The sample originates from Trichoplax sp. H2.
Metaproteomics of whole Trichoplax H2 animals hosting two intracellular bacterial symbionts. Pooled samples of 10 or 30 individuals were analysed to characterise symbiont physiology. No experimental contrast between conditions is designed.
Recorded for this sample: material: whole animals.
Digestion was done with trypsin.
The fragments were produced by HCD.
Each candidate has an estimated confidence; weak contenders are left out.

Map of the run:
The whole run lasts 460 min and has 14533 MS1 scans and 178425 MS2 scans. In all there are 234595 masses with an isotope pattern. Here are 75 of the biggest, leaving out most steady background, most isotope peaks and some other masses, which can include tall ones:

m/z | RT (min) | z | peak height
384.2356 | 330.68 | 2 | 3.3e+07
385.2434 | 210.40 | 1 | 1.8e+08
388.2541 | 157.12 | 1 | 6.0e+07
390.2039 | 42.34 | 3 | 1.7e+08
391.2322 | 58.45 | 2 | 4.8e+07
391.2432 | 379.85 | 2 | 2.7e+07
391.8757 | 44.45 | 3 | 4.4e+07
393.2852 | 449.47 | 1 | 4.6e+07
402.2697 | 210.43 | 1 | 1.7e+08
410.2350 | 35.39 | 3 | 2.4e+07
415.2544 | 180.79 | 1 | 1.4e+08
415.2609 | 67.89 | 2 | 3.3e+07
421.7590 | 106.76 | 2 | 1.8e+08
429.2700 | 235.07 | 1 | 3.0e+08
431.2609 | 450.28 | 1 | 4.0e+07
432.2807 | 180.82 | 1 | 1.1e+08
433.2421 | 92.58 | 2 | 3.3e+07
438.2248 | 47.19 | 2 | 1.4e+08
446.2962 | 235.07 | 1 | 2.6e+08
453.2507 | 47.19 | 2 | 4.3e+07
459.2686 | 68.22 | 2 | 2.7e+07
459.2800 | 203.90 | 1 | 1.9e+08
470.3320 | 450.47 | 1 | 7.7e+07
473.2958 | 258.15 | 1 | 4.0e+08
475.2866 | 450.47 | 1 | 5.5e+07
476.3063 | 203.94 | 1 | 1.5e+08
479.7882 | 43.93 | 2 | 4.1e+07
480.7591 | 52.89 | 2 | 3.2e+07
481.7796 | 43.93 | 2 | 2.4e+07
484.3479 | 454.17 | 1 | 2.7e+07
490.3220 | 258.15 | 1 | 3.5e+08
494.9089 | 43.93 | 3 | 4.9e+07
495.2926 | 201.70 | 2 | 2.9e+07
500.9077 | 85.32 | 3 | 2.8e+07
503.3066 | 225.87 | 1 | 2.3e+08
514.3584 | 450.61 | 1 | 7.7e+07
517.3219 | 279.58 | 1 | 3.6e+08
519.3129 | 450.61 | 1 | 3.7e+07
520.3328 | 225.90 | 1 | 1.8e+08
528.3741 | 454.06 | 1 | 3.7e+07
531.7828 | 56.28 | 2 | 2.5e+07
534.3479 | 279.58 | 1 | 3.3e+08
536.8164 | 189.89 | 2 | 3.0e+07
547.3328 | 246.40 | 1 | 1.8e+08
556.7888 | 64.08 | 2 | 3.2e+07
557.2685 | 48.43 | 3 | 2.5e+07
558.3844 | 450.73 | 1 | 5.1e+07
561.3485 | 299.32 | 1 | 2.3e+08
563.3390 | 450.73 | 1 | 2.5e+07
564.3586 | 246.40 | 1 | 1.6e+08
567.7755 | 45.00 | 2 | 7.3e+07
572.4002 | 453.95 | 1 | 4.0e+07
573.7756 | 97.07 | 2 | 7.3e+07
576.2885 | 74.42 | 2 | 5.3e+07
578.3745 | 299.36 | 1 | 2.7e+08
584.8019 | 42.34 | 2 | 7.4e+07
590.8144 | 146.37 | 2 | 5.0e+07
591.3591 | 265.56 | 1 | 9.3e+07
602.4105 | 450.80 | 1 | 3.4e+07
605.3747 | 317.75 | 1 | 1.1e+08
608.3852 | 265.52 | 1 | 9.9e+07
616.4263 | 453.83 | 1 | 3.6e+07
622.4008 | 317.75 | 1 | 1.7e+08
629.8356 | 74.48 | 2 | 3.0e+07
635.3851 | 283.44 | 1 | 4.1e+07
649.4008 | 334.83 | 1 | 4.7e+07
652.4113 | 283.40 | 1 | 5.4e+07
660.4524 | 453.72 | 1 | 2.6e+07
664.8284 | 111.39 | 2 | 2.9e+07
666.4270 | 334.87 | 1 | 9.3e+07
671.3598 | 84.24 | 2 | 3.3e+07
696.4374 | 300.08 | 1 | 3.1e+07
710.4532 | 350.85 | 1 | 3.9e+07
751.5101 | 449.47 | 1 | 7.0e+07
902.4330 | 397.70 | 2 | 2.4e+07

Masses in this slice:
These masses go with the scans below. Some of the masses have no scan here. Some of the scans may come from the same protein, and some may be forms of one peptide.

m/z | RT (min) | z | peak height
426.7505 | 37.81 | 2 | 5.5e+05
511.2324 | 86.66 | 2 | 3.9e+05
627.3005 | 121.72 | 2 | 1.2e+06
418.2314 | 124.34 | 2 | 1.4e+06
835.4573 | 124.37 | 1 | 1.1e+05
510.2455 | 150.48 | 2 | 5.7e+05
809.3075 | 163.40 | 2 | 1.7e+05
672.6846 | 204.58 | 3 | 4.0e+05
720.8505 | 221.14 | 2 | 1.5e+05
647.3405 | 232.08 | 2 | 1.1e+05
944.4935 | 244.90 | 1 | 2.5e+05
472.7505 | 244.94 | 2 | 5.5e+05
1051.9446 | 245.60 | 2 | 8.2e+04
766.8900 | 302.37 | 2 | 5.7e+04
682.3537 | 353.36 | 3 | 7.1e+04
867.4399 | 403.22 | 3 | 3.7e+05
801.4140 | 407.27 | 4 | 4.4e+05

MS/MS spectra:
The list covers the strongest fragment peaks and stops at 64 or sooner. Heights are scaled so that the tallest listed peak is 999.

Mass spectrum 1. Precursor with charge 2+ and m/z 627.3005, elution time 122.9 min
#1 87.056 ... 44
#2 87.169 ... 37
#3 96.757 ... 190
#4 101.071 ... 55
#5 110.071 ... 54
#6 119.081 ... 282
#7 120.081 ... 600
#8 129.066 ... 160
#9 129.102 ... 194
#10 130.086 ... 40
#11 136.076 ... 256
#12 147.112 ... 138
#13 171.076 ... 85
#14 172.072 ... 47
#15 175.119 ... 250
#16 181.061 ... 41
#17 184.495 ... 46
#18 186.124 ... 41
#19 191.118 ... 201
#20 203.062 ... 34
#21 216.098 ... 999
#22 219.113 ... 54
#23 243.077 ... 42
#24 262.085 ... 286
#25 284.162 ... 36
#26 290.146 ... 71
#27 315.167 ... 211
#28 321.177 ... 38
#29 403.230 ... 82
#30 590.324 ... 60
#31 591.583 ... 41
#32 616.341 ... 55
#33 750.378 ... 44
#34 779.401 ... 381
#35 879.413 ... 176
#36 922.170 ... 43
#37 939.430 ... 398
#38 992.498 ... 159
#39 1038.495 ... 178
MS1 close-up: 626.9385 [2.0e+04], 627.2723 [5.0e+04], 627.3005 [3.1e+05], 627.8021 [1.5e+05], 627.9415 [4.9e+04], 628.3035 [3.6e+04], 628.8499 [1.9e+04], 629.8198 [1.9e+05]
Rank 1: TNVC(cam)YNVIDR [secure, 99%]
Peak labels: {"87.056": "imm. N", "136.076": "imm. Y", "175.119": "y1", "216.098": "b2", "290.146": "y2", "315.167": "b3", "403.230": "y3", "616.341": "y5", "779.401": "y6", "939.430": "y7", "1038.495": "y8"}

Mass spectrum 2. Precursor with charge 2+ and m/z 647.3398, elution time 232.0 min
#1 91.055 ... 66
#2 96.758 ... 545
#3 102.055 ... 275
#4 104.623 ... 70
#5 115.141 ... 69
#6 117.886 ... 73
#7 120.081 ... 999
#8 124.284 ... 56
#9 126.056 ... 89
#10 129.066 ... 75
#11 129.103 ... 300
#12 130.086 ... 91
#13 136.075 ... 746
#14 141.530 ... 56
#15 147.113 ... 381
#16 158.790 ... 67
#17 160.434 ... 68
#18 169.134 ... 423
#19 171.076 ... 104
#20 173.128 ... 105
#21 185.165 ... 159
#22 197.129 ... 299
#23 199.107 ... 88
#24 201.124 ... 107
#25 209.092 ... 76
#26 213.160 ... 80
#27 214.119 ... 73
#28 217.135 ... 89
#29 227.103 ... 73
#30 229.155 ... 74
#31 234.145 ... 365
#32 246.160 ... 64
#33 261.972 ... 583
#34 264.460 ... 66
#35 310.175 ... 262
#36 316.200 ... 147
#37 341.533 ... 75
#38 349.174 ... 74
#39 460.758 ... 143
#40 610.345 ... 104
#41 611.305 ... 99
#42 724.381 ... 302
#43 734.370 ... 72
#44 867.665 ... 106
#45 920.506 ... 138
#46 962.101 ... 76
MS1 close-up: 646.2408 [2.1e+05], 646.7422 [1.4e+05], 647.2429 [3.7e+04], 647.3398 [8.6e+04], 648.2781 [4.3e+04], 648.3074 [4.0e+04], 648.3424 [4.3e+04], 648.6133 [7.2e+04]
Rank 1: EPFPVIYVDSK [secure, 99%]
Peak labels: {"102.055": "a1", "120.081": "imm. F", "129.103": "y1-H2O", "130.086": "y1-NH3", "136.075": "imm. Y", "147.113": "y1", "169.134": "internal PV-CO", "185.165": "internal VI-CO", "197.129": "internal PV", "199.107": "a2", "209.092": "b2-H2O", "213.160": "internal VI", "227.103": "b2", "234.145": "y2", "349.174": "y3", "460.758": "y8^2+", "611.305": "y5", "724.381": "y6", "920.506": "y8"}

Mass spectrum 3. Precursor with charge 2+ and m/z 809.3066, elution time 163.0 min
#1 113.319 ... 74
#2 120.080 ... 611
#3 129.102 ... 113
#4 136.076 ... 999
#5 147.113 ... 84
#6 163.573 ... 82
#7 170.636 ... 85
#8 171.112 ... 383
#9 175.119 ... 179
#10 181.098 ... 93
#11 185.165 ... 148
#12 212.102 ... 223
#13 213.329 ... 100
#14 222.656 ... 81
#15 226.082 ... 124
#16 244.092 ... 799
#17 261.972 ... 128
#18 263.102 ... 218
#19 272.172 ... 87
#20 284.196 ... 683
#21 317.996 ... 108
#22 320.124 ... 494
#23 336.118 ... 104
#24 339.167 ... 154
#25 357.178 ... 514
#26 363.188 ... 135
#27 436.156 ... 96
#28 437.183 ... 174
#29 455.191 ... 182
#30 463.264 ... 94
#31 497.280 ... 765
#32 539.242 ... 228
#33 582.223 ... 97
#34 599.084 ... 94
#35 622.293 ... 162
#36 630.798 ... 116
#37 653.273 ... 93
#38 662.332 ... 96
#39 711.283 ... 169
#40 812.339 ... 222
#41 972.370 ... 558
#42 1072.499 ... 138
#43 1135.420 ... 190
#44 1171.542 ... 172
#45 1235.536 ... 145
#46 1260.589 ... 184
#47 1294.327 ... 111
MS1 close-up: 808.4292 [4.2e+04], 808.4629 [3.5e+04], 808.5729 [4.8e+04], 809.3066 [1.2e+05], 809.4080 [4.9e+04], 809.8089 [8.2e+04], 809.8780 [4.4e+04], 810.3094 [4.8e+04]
Rank 1: FDGYYC(cam)TGDGC(cam)FR [secure, 99%]
Peak labels: {"120.080": "imm. F", "136.076": "imm. Y", "175.119": "y1", "263.102": "b2", "320.124": "b3", "336.118": "internal DGY", "539.242": "y4", "711.283": "y6", "812.339": "y7", "972.370": "y8", "1135.420": "y9"}

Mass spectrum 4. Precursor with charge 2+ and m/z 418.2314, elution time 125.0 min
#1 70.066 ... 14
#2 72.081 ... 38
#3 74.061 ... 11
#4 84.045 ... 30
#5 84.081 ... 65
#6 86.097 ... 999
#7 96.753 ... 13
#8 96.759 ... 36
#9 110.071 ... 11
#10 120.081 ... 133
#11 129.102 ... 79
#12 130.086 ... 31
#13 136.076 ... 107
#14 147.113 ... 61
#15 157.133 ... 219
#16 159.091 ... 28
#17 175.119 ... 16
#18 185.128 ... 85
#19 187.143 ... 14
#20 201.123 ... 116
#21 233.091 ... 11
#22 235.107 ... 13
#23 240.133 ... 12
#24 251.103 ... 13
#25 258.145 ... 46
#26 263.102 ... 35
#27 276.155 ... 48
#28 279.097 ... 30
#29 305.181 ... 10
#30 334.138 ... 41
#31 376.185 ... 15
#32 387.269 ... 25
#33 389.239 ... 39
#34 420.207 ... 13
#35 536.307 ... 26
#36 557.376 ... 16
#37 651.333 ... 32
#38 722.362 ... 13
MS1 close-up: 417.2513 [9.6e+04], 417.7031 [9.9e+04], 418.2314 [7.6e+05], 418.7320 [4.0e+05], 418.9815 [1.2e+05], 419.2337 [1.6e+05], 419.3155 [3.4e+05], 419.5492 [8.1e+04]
Rank 1: LADFIEK [secure, 99%]
Peak labels: {"84.045": "imm. E-H2O", "84.081": "imm. K-NH3", "86.097": "imm. L/I", "120.081": "imm. F", "129.102": "y1-H2O", "130.086": "y1-NH3", "147.113": "y1", "157.133": "a2", "185.128": "b2", "235.107": "internal DF-CO", "258.145": "y2-H2O", "263.102": "internal DF", "276.155": "y2", "334.138": "internal ADF", "376.185": "internal DFI", "389.239": "y3", "536.307": "y4", "651.333": "y5"}

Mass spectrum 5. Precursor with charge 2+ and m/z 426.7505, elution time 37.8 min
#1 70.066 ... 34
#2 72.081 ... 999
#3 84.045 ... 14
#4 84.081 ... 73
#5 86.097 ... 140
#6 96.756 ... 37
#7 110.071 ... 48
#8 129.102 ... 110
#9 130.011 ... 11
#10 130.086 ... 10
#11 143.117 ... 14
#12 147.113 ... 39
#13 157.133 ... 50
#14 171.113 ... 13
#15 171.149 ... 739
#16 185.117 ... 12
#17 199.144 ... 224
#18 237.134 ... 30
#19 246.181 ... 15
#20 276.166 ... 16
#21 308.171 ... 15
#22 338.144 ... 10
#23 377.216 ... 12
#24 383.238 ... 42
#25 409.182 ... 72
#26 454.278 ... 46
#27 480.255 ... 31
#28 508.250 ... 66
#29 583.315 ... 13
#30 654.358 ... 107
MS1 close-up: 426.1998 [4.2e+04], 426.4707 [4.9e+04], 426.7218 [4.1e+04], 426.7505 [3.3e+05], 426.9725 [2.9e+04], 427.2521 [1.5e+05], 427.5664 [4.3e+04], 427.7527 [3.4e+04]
Rank 1: VVAEAHVK [secure, 99%]
Peak labels: {"72.081": "imm. V", "84.045": "imm. E-H2O", "84.081": "imm. K-NH3", "110.071": "imm. H", "129.102": "y1-H2O", "130.086": "y1-NH3", "143.117": "internal VA-CO", "147.113": "y1", "171.113": "internal VA", "171.149": "a2", "199.144": "b2", "237.134": "internal HV", "246.181": "y2", "308.171": "internal AHV", "338.144": "internal EAH", "377.216": "y7^2+", "383.238": "y3", "409.182": "internal AEAH", "454.278": "y4", "583.315": "y5", "654.358": "y6"}

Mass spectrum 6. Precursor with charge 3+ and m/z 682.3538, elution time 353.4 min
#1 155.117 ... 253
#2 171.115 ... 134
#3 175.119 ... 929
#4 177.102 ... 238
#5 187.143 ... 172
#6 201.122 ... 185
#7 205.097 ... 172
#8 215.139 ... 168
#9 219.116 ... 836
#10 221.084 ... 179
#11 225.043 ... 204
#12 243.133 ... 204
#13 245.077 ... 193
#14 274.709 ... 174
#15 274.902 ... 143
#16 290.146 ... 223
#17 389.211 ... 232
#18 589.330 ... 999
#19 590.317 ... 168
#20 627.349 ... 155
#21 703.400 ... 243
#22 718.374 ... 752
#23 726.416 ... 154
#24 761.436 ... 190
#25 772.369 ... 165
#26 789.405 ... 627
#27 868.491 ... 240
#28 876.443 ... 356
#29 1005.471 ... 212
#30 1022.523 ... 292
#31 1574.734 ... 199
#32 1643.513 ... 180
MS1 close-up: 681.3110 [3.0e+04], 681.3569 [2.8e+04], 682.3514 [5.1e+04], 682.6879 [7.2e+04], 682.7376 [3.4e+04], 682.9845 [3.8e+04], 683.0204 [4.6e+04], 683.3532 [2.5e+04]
Rank 1: IGAPHSVVFGGFSAESLVDR [secure, 99%]
Peak labels: {"171.115": "b2", "175.119": "y1", "177.102": "internal FG-CO", "201.122": "internal SL", "205.097": "internal FG", "290.146": "y2", "389.211": "y3", "589.330": "y5", "718.374": "y6", "761.436": "b8", "772.369": "b16^2+", "789.405": "y7", "876.443": "y8", "1022.523": "b11"}

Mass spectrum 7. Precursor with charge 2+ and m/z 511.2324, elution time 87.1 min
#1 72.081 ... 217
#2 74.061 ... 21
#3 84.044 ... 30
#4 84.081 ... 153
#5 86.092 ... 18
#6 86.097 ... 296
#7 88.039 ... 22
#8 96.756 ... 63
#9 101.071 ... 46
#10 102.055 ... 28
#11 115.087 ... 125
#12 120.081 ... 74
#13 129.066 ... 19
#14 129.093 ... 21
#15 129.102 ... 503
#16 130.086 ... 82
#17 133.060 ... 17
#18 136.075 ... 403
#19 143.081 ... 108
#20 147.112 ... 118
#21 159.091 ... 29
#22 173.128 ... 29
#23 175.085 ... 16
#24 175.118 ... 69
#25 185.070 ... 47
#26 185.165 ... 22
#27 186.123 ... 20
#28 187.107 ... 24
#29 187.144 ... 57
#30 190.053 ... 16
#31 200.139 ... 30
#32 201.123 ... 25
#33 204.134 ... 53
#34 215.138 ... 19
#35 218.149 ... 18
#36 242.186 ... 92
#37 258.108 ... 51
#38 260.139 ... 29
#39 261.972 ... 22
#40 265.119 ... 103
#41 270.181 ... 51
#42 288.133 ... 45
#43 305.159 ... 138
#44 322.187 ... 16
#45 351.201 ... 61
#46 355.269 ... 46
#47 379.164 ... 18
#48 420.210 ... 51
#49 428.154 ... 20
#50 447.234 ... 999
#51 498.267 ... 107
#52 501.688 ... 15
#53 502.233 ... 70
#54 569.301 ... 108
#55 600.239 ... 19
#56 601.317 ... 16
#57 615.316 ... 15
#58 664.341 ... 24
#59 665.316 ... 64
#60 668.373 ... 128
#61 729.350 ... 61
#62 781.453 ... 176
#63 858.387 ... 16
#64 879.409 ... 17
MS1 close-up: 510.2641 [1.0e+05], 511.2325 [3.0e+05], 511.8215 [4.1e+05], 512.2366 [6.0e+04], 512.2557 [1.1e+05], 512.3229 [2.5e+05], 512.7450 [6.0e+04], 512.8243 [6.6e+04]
Rank 1: YENTYFGK [probable, 90%]
Peak labels: {"74.061": "imm. T", "84.044": "imm. E-H2O", "84.081": "imm. K-NH3", "102.055": "imm. E", "120.081": "imm. F", "129.102": "y1-H2O", "130.086": "y1-NH3", "136.075": "imm. Y", "147.112": "y1", "186.123": "y2-H2O", "187.107": "y2-NH3", "204.134": "y2", "265.119": "a2", "351.201": "y3", "379.164": "a3", "502.233": "p-H2O^2+", "615.316": "y5", "729.350": "y6", "858.387": "y7"}
Probable second peptide in the scan: IKIVAPPER/2 at m/z 511.82, with y1 175.118, b2 242.186, b3 355.269, y4 498.267, y5 569.301, y6 668.373, y7 781.453

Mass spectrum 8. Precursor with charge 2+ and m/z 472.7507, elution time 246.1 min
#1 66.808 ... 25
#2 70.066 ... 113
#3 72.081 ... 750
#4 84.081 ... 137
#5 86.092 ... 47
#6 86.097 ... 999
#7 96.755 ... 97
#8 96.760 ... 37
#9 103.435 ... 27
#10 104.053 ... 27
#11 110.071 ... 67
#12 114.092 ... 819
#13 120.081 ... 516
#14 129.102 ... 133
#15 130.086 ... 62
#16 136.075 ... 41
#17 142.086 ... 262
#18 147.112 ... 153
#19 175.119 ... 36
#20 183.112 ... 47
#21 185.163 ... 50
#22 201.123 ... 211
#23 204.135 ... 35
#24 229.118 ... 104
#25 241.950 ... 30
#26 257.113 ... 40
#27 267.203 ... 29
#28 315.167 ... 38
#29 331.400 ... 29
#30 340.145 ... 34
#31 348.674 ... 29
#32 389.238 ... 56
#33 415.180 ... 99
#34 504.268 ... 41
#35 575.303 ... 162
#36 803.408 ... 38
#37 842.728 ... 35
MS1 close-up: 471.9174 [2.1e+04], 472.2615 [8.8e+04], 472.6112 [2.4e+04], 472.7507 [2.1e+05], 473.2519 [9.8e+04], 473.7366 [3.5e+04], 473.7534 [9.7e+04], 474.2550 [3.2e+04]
Rank 1: (ac)-VDIADIEK [secure, 99%]
Peak labels: {"72.081": "imm. V", "84.081": "imm. K-NH3", "86.097": "imm. L/I", "114.092": "a1", "129.102": "y1-H2O", "130.086": "y1-NH3", "142.086": "b1", "147.112": "y1", "229.118": "a2", "257.113": "b2", "389.238": "y3", "415.180": "internal DIAD", "504.268": "y4", "575.303": "y5", "803.408": "y7"}

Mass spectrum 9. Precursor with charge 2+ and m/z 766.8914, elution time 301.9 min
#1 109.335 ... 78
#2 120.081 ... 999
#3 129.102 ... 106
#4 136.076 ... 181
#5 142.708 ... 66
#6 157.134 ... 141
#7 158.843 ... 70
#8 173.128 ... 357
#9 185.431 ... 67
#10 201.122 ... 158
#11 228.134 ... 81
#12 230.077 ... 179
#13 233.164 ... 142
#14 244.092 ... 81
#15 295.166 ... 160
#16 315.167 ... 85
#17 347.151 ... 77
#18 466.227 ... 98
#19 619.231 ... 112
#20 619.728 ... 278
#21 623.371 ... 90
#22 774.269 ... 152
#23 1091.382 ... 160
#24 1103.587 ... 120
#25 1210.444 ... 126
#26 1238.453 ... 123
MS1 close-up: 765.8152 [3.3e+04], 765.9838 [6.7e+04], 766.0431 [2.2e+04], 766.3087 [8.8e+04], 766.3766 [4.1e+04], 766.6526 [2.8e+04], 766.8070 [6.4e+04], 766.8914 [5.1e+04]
Rank 1: SINDPVAFWGDIAK [uncertain, 60%]; something else [uncertain, 40%]
Peak labels: {"120.081": "imm. F", "129.102": "y1-H2O", "173.128": "a2", "201.122": "b2", "228.134": "internal IN", "230.077": "internal ND", "315.167": "b3", "1103.587": "y10"}

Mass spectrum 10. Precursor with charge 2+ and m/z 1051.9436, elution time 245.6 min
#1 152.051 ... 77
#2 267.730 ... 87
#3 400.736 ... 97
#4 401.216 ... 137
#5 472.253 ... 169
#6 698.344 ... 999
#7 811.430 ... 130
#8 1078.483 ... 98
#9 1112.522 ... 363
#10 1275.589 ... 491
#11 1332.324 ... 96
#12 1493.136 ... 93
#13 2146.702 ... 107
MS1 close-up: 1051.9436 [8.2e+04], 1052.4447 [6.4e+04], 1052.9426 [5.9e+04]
Rank 1: DDGTFYEYGEDIPEAPER [probable, 90%]
Peak labels: {"401.216": "y3", "472.253": "y4", "698.344": "y6", "811.430": "y7", "1112.522": "y10", "1275.589": "y11"}

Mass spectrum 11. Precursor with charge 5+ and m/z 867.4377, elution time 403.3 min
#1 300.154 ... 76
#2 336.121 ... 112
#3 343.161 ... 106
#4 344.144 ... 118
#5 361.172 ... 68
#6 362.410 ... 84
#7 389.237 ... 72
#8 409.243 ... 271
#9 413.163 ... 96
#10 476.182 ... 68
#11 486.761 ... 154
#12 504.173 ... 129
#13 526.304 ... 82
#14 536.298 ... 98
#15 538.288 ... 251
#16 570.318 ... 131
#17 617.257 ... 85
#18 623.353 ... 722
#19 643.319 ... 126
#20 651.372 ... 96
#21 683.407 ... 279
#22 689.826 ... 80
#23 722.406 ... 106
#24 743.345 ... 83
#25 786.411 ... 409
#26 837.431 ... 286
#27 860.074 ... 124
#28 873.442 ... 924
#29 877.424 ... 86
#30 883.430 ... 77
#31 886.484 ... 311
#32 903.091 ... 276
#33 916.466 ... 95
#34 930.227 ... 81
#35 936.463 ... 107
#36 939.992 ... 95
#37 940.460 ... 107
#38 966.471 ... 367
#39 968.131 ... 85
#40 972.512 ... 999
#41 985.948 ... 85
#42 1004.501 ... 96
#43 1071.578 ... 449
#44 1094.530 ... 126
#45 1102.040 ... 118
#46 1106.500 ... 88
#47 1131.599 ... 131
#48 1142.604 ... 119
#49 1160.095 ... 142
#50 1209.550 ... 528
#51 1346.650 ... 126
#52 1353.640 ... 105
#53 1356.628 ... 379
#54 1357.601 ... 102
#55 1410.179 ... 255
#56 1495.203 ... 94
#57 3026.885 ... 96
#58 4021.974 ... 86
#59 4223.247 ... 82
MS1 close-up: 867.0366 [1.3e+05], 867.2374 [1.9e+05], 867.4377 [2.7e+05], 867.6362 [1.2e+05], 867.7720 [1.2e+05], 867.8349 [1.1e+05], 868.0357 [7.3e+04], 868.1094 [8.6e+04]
Rank 1: IDDC(cam)INVSGHLTSTAQVESALIEHDLVAEAAVVSYPHEIK isolated at M+2 [probable, 90%]
Peak labels: {"300.154": "internal VAE", "343.161": "internal AEAA", "344.144": "b3", "361.172": "internal TSTA", "389.237": "y3", "476.182": "a4", "486.761": "y8^2+", "504.173": "b4", "526.304": "y4", "536.298": "y9^2+", "617.257": "b5", "623.353": "y5", "786.411": "y6", "873.442": "y7", "916.466": "y25^3+", "940.460": "b26^3+", "972.512": "y8", "1071.578": "y9", "1142.604": "y10", "1353.640": "b25^2+", "1410.179": "b26^2+", "1495.203": "b28^2+"}

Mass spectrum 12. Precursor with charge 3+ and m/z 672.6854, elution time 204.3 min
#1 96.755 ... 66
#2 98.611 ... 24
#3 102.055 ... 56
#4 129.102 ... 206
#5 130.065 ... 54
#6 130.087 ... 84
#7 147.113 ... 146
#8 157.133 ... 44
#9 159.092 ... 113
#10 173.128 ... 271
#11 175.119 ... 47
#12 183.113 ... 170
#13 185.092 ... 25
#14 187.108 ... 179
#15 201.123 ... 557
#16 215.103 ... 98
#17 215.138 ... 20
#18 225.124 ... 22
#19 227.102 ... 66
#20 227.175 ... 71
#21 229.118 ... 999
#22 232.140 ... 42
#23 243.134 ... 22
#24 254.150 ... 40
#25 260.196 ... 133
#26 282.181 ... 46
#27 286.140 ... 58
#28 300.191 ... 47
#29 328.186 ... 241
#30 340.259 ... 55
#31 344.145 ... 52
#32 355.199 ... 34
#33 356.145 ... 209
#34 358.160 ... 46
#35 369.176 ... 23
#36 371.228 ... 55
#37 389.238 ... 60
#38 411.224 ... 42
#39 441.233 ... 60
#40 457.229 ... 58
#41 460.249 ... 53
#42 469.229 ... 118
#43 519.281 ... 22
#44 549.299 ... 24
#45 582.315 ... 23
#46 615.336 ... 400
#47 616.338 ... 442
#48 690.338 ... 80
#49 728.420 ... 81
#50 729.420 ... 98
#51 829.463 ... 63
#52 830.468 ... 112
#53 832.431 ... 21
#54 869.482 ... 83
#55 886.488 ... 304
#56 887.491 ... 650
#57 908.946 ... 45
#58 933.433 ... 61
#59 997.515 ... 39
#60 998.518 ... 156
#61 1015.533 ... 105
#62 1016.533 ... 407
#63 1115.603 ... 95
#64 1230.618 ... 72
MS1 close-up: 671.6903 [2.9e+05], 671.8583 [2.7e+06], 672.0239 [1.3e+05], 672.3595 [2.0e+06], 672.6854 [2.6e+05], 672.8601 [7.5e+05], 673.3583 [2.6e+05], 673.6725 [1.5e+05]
Rank 1: IDSLKPLQSTGWTEVEGR [probable, 90%]
Peak labels: {"102.055": "imm. E", "159.092": "imm. W", "175.119": "y1", "201.123": "a2", "229.118": "b2", "232.140": "y2", "286.140": "internal VEG", "358.160": "internal EVE", "411.224": "b4-H2O", "460.249": "y4", "690.338": "y6", "933.433": "y8"}

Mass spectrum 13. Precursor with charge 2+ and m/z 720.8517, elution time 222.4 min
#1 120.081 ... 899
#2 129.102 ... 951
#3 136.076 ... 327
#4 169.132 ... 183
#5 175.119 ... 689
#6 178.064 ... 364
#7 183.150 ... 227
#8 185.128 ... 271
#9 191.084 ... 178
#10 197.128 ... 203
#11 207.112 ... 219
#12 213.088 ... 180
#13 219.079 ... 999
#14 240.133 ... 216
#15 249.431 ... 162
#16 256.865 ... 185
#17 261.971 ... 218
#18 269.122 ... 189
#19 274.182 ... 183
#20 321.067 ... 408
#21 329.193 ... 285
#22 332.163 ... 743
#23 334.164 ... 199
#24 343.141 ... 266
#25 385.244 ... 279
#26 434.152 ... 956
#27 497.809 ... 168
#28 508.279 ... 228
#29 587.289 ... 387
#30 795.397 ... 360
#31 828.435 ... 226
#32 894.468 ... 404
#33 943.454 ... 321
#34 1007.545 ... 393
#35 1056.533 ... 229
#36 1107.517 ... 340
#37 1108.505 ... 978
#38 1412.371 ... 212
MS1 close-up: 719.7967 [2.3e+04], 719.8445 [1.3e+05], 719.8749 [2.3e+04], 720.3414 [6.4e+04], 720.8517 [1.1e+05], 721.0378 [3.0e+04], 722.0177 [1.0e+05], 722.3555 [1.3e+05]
Rank 1: C(cam)C(cam)LLVTADGLYR [secure, 99%]
Peak labels: {"136.076": "imm. Y", "175.119": "y1", "321.067": "b2", "385.244": "internal LVTA", "434.152": "b3", "508.279": "y4", "795.397": "y7", "894.468": "y8", "1007.545": "y9"}

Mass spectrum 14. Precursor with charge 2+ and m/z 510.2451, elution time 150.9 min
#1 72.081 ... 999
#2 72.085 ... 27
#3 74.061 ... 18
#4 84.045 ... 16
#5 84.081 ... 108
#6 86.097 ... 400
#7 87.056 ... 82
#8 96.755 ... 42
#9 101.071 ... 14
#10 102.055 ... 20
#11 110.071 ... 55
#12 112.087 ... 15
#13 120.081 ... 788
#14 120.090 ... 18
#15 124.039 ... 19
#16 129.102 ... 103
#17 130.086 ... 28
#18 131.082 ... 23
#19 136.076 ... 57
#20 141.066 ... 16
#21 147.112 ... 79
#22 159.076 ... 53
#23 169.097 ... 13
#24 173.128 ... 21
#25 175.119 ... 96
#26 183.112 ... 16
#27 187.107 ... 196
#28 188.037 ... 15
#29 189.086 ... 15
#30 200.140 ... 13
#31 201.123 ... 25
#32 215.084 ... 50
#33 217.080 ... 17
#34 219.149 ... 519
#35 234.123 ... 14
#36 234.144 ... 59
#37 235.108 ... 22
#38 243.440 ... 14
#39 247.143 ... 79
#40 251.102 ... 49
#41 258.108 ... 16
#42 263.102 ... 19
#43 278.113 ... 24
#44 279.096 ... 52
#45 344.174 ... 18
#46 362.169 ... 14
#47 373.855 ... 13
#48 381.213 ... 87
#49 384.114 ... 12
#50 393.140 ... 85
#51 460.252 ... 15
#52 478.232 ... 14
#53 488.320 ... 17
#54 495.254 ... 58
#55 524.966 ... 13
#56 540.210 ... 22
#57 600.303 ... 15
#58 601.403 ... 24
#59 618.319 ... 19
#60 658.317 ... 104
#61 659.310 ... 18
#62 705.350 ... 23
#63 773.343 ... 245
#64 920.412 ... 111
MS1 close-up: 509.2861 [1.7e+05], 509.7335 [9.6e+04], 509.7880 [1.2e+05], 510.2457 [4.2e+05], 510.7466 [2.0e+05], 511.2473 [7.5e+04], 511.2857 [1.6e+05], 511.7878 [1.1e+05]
Rank 1: VFDYNFSK [secure, 99%]
Peak labels: {"72.081": "imm. V", "84.081": "imm. K-NH3", "87.056": "imm. N", "120.081": "imm. F", "129.102": "y1-H2O", "130.086": "y1-NH3", "136.076": "imm. Y", "147.112": "y1", "219.149": "a2", "234.144": "y2", "235.108": "internal FS", "247.143": "b2", "251.102": "internal DY-CO", "263.102": "internal FD", "278.113": "internal YN", "279.096": "internal DY", "362.169": "b3", "381.213": "y3", "393.140": "internal DYN", "478.232": "y4-NH3", "495.254": "y4", "540.210": "internal FDYN", "658.317": "y5", "773.343": "y6", "920.412": "y7"}

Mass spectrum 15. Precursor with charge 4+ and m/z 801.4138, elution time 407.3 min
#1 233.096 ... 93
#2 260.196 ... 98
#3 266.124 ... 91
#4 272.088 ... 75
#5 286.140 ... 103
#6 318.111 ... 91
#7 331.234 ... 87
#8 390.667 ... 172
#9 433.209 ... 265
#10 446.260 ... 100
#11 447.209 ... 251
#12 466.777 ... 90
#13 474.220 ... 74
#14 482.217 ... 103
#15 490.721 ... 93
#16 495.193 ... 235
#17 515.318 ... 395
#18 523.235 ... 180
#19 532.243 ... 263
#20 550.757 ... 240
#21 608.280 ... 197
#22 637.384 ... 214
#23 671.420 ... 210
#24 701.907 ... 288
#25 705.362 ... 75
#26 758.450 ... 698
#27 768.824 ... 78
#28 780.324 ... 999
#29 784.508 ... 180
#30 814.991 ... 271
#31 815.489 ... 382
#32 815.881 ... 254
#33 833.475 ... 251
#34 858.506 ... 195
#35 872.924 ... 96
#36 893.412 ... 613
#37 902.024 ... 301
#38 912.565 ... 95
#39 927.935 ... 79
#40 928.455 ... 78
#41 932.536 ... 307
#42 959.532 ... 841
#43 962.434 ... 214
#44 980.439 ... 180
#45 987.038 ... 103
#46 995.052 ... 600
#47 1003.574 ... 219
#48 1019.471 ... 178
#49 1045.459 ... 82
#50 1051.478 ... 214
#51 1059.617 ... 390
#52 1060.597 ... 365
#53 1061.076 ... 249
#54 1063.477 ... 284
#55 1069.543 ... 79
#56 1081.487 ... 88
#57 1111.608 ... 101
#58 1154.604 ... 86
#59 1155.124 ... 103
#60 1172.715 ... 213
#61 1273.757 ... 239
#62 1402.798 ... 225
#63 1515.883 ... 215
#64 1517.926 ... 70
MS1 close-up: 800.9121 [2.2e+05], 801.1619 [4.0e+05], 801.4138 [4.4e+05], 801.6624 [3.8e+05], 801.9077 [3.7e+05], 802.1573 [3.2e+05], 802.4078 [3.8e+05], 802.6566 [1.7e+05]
Rank 1: NDHQLGDISTMADSSIIETLFQLRPASLK isolated at M+2 [secure, 99%]
Peak labels: {"233.096": "internal TM", "260.196": "y2", "266.124": "internal HQ", "286.140": "internal LGD", "318.111": "internal MAD", "390.667": "b7^2+", "433.209": "internal ISTM", "447.209": "b8^2+", "482.217": "b9-NH3^2+", "490.721": "b9^2+", "495.193": "b4", "515.318": "y5", "532.243": "b10-H2O^2+", "608.280": "b5", "637.384": "y11^2+", "671.420": "y6", "701.907": "y12^2+", "758.450": "y13^2+", "780.324": "b7", "784.508": "y7", "814.991": "y14^2+", "815.489": "y14^2+ 13C", "858.506": "y15^2+", "893.412": "b8", "902.024": "y16^2+", "912.565": "y8", "928.455": "b25^3+", "959.532": "y17^2+", "962.434": "b9-H2O", "980.439": "b9", "995.052": "y18^2+", "1059.617": "y9", "1063.477": "b10-H2O", "1081.487": "b10", "1154.604": "y21^2+", "1172.715": "y10", "1273.757": "y11", "1402.798": "y12", "1515.883": "y13"}

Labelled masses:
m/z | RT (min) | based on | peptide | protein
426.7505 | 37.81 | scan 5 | VVAEAHVK | Acetyl-coenzyme A synthetase (B3S2N4)
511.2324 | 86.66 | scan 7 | YENTYFGK | Acetyl-coenzyme A synthetase (B3S2N4)
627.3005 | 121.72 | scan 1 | TNVC(cam)YNVIDR | Acetyl-coenzyme A synthetase (B3S2N4)
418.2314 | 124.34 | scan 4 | LADFIEK | 4a-hydroxytetrahydrobiopterin dehydratase (B3RTK2)
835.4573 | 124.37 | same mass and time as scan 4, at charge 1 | LADFIEK | 4a-hydroxytetrahydrobiopterin dehydratase (B3RTK2)
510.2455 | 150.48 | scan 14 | VFDYNFSK | Acetyl-coenzyme A synthetase (B3S2N4)
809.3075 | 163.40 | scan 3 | FDGYYC(cam)TGDGC(cam)FR | Acetyl-coenzyme A synthetase (B3S2N4)
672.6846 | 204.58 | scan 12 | IDSLKPLQSTGWTEVEGR | 4a-hydroxytetrahydrobiopterin dehydratase (B3RTK2)
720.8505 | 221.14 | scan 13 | C(cam)C(cam)LLVTADGLYR | Acetyl-coenzyme A synthetase (B3S2N4)
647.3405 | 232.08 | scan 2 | EPFPVIYVDSK | Asparagine--tRNA ligase, cytoplasmic (B3S7Y6)
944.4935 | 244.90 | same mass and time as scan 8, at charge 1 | (ac)-VDIADIEK | Acetyl-coenzyme A synthetase (B3S2N4)
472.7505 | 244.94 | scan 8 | (ac)-VDIADIEK | Acetyl-coenzyme A synthetase (B3S2N4)
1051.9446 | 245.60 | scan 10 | DDGTFYEYGEDIPEAPER | Asparagine--tRNA ligase, cytoplasmic (B3S7Y6)
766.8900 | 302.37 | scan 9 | SINDPVAFWGDIAK (uncertain) | Acetyl-coenzyme A synthetase (B3S2N4), if the peptide is right
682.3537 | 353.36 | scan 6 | IGAPHSVVFGGFSAESLVDR | Acetyl-coenzyme A synthetase (B3S2N4)
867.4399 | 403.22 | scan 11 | IDDC(cam)INVSGHLTSTAQVESALIEHDLVAEAAVVSYPHEIK isolated at M+2 | Acetyl-coenzyme A synthetase (B3S2N4)
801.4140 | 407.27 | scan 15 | NDHQLGDISTMADSSIIETLFQLRPASLK isolated at M+2 | Acetyl-coenzyme A synthetase (B3S2N4)

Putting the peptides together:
- Scans 1, 3, 5, 6, 7, 8, 11, 13, 14 and 15: 10 peptides of Acetyl-coenzyme A synthetase (TRIADDRAFT_27464, B3S2N4, Trichoplax adhaerens). These scans cover residues 2-9, 22-29, 66-73, 88-97, 169-188, 194-205, 515-535, 547-586 and 652-680 of its 680 residues. Scan 9 may belong here too.
- Scans 2 and 10: 2 peptides of Asparagine--tRNA ligase, cytoplasmic (TRIADDRAFT_38262, B3S7Y6, Trichoplax adhaerens). These scans cover residues 40-50 and 409-426 of its 549 residues.
- Scans 4 and 12: 2 peptides of 4a-hydroxytetrahydrobiopterin dehydratase (TRIADDRAFT_63912, B3RTK2, Trichoplax adhaerens). These scans cover residues 44-61 and 122-128 of its 133 residues.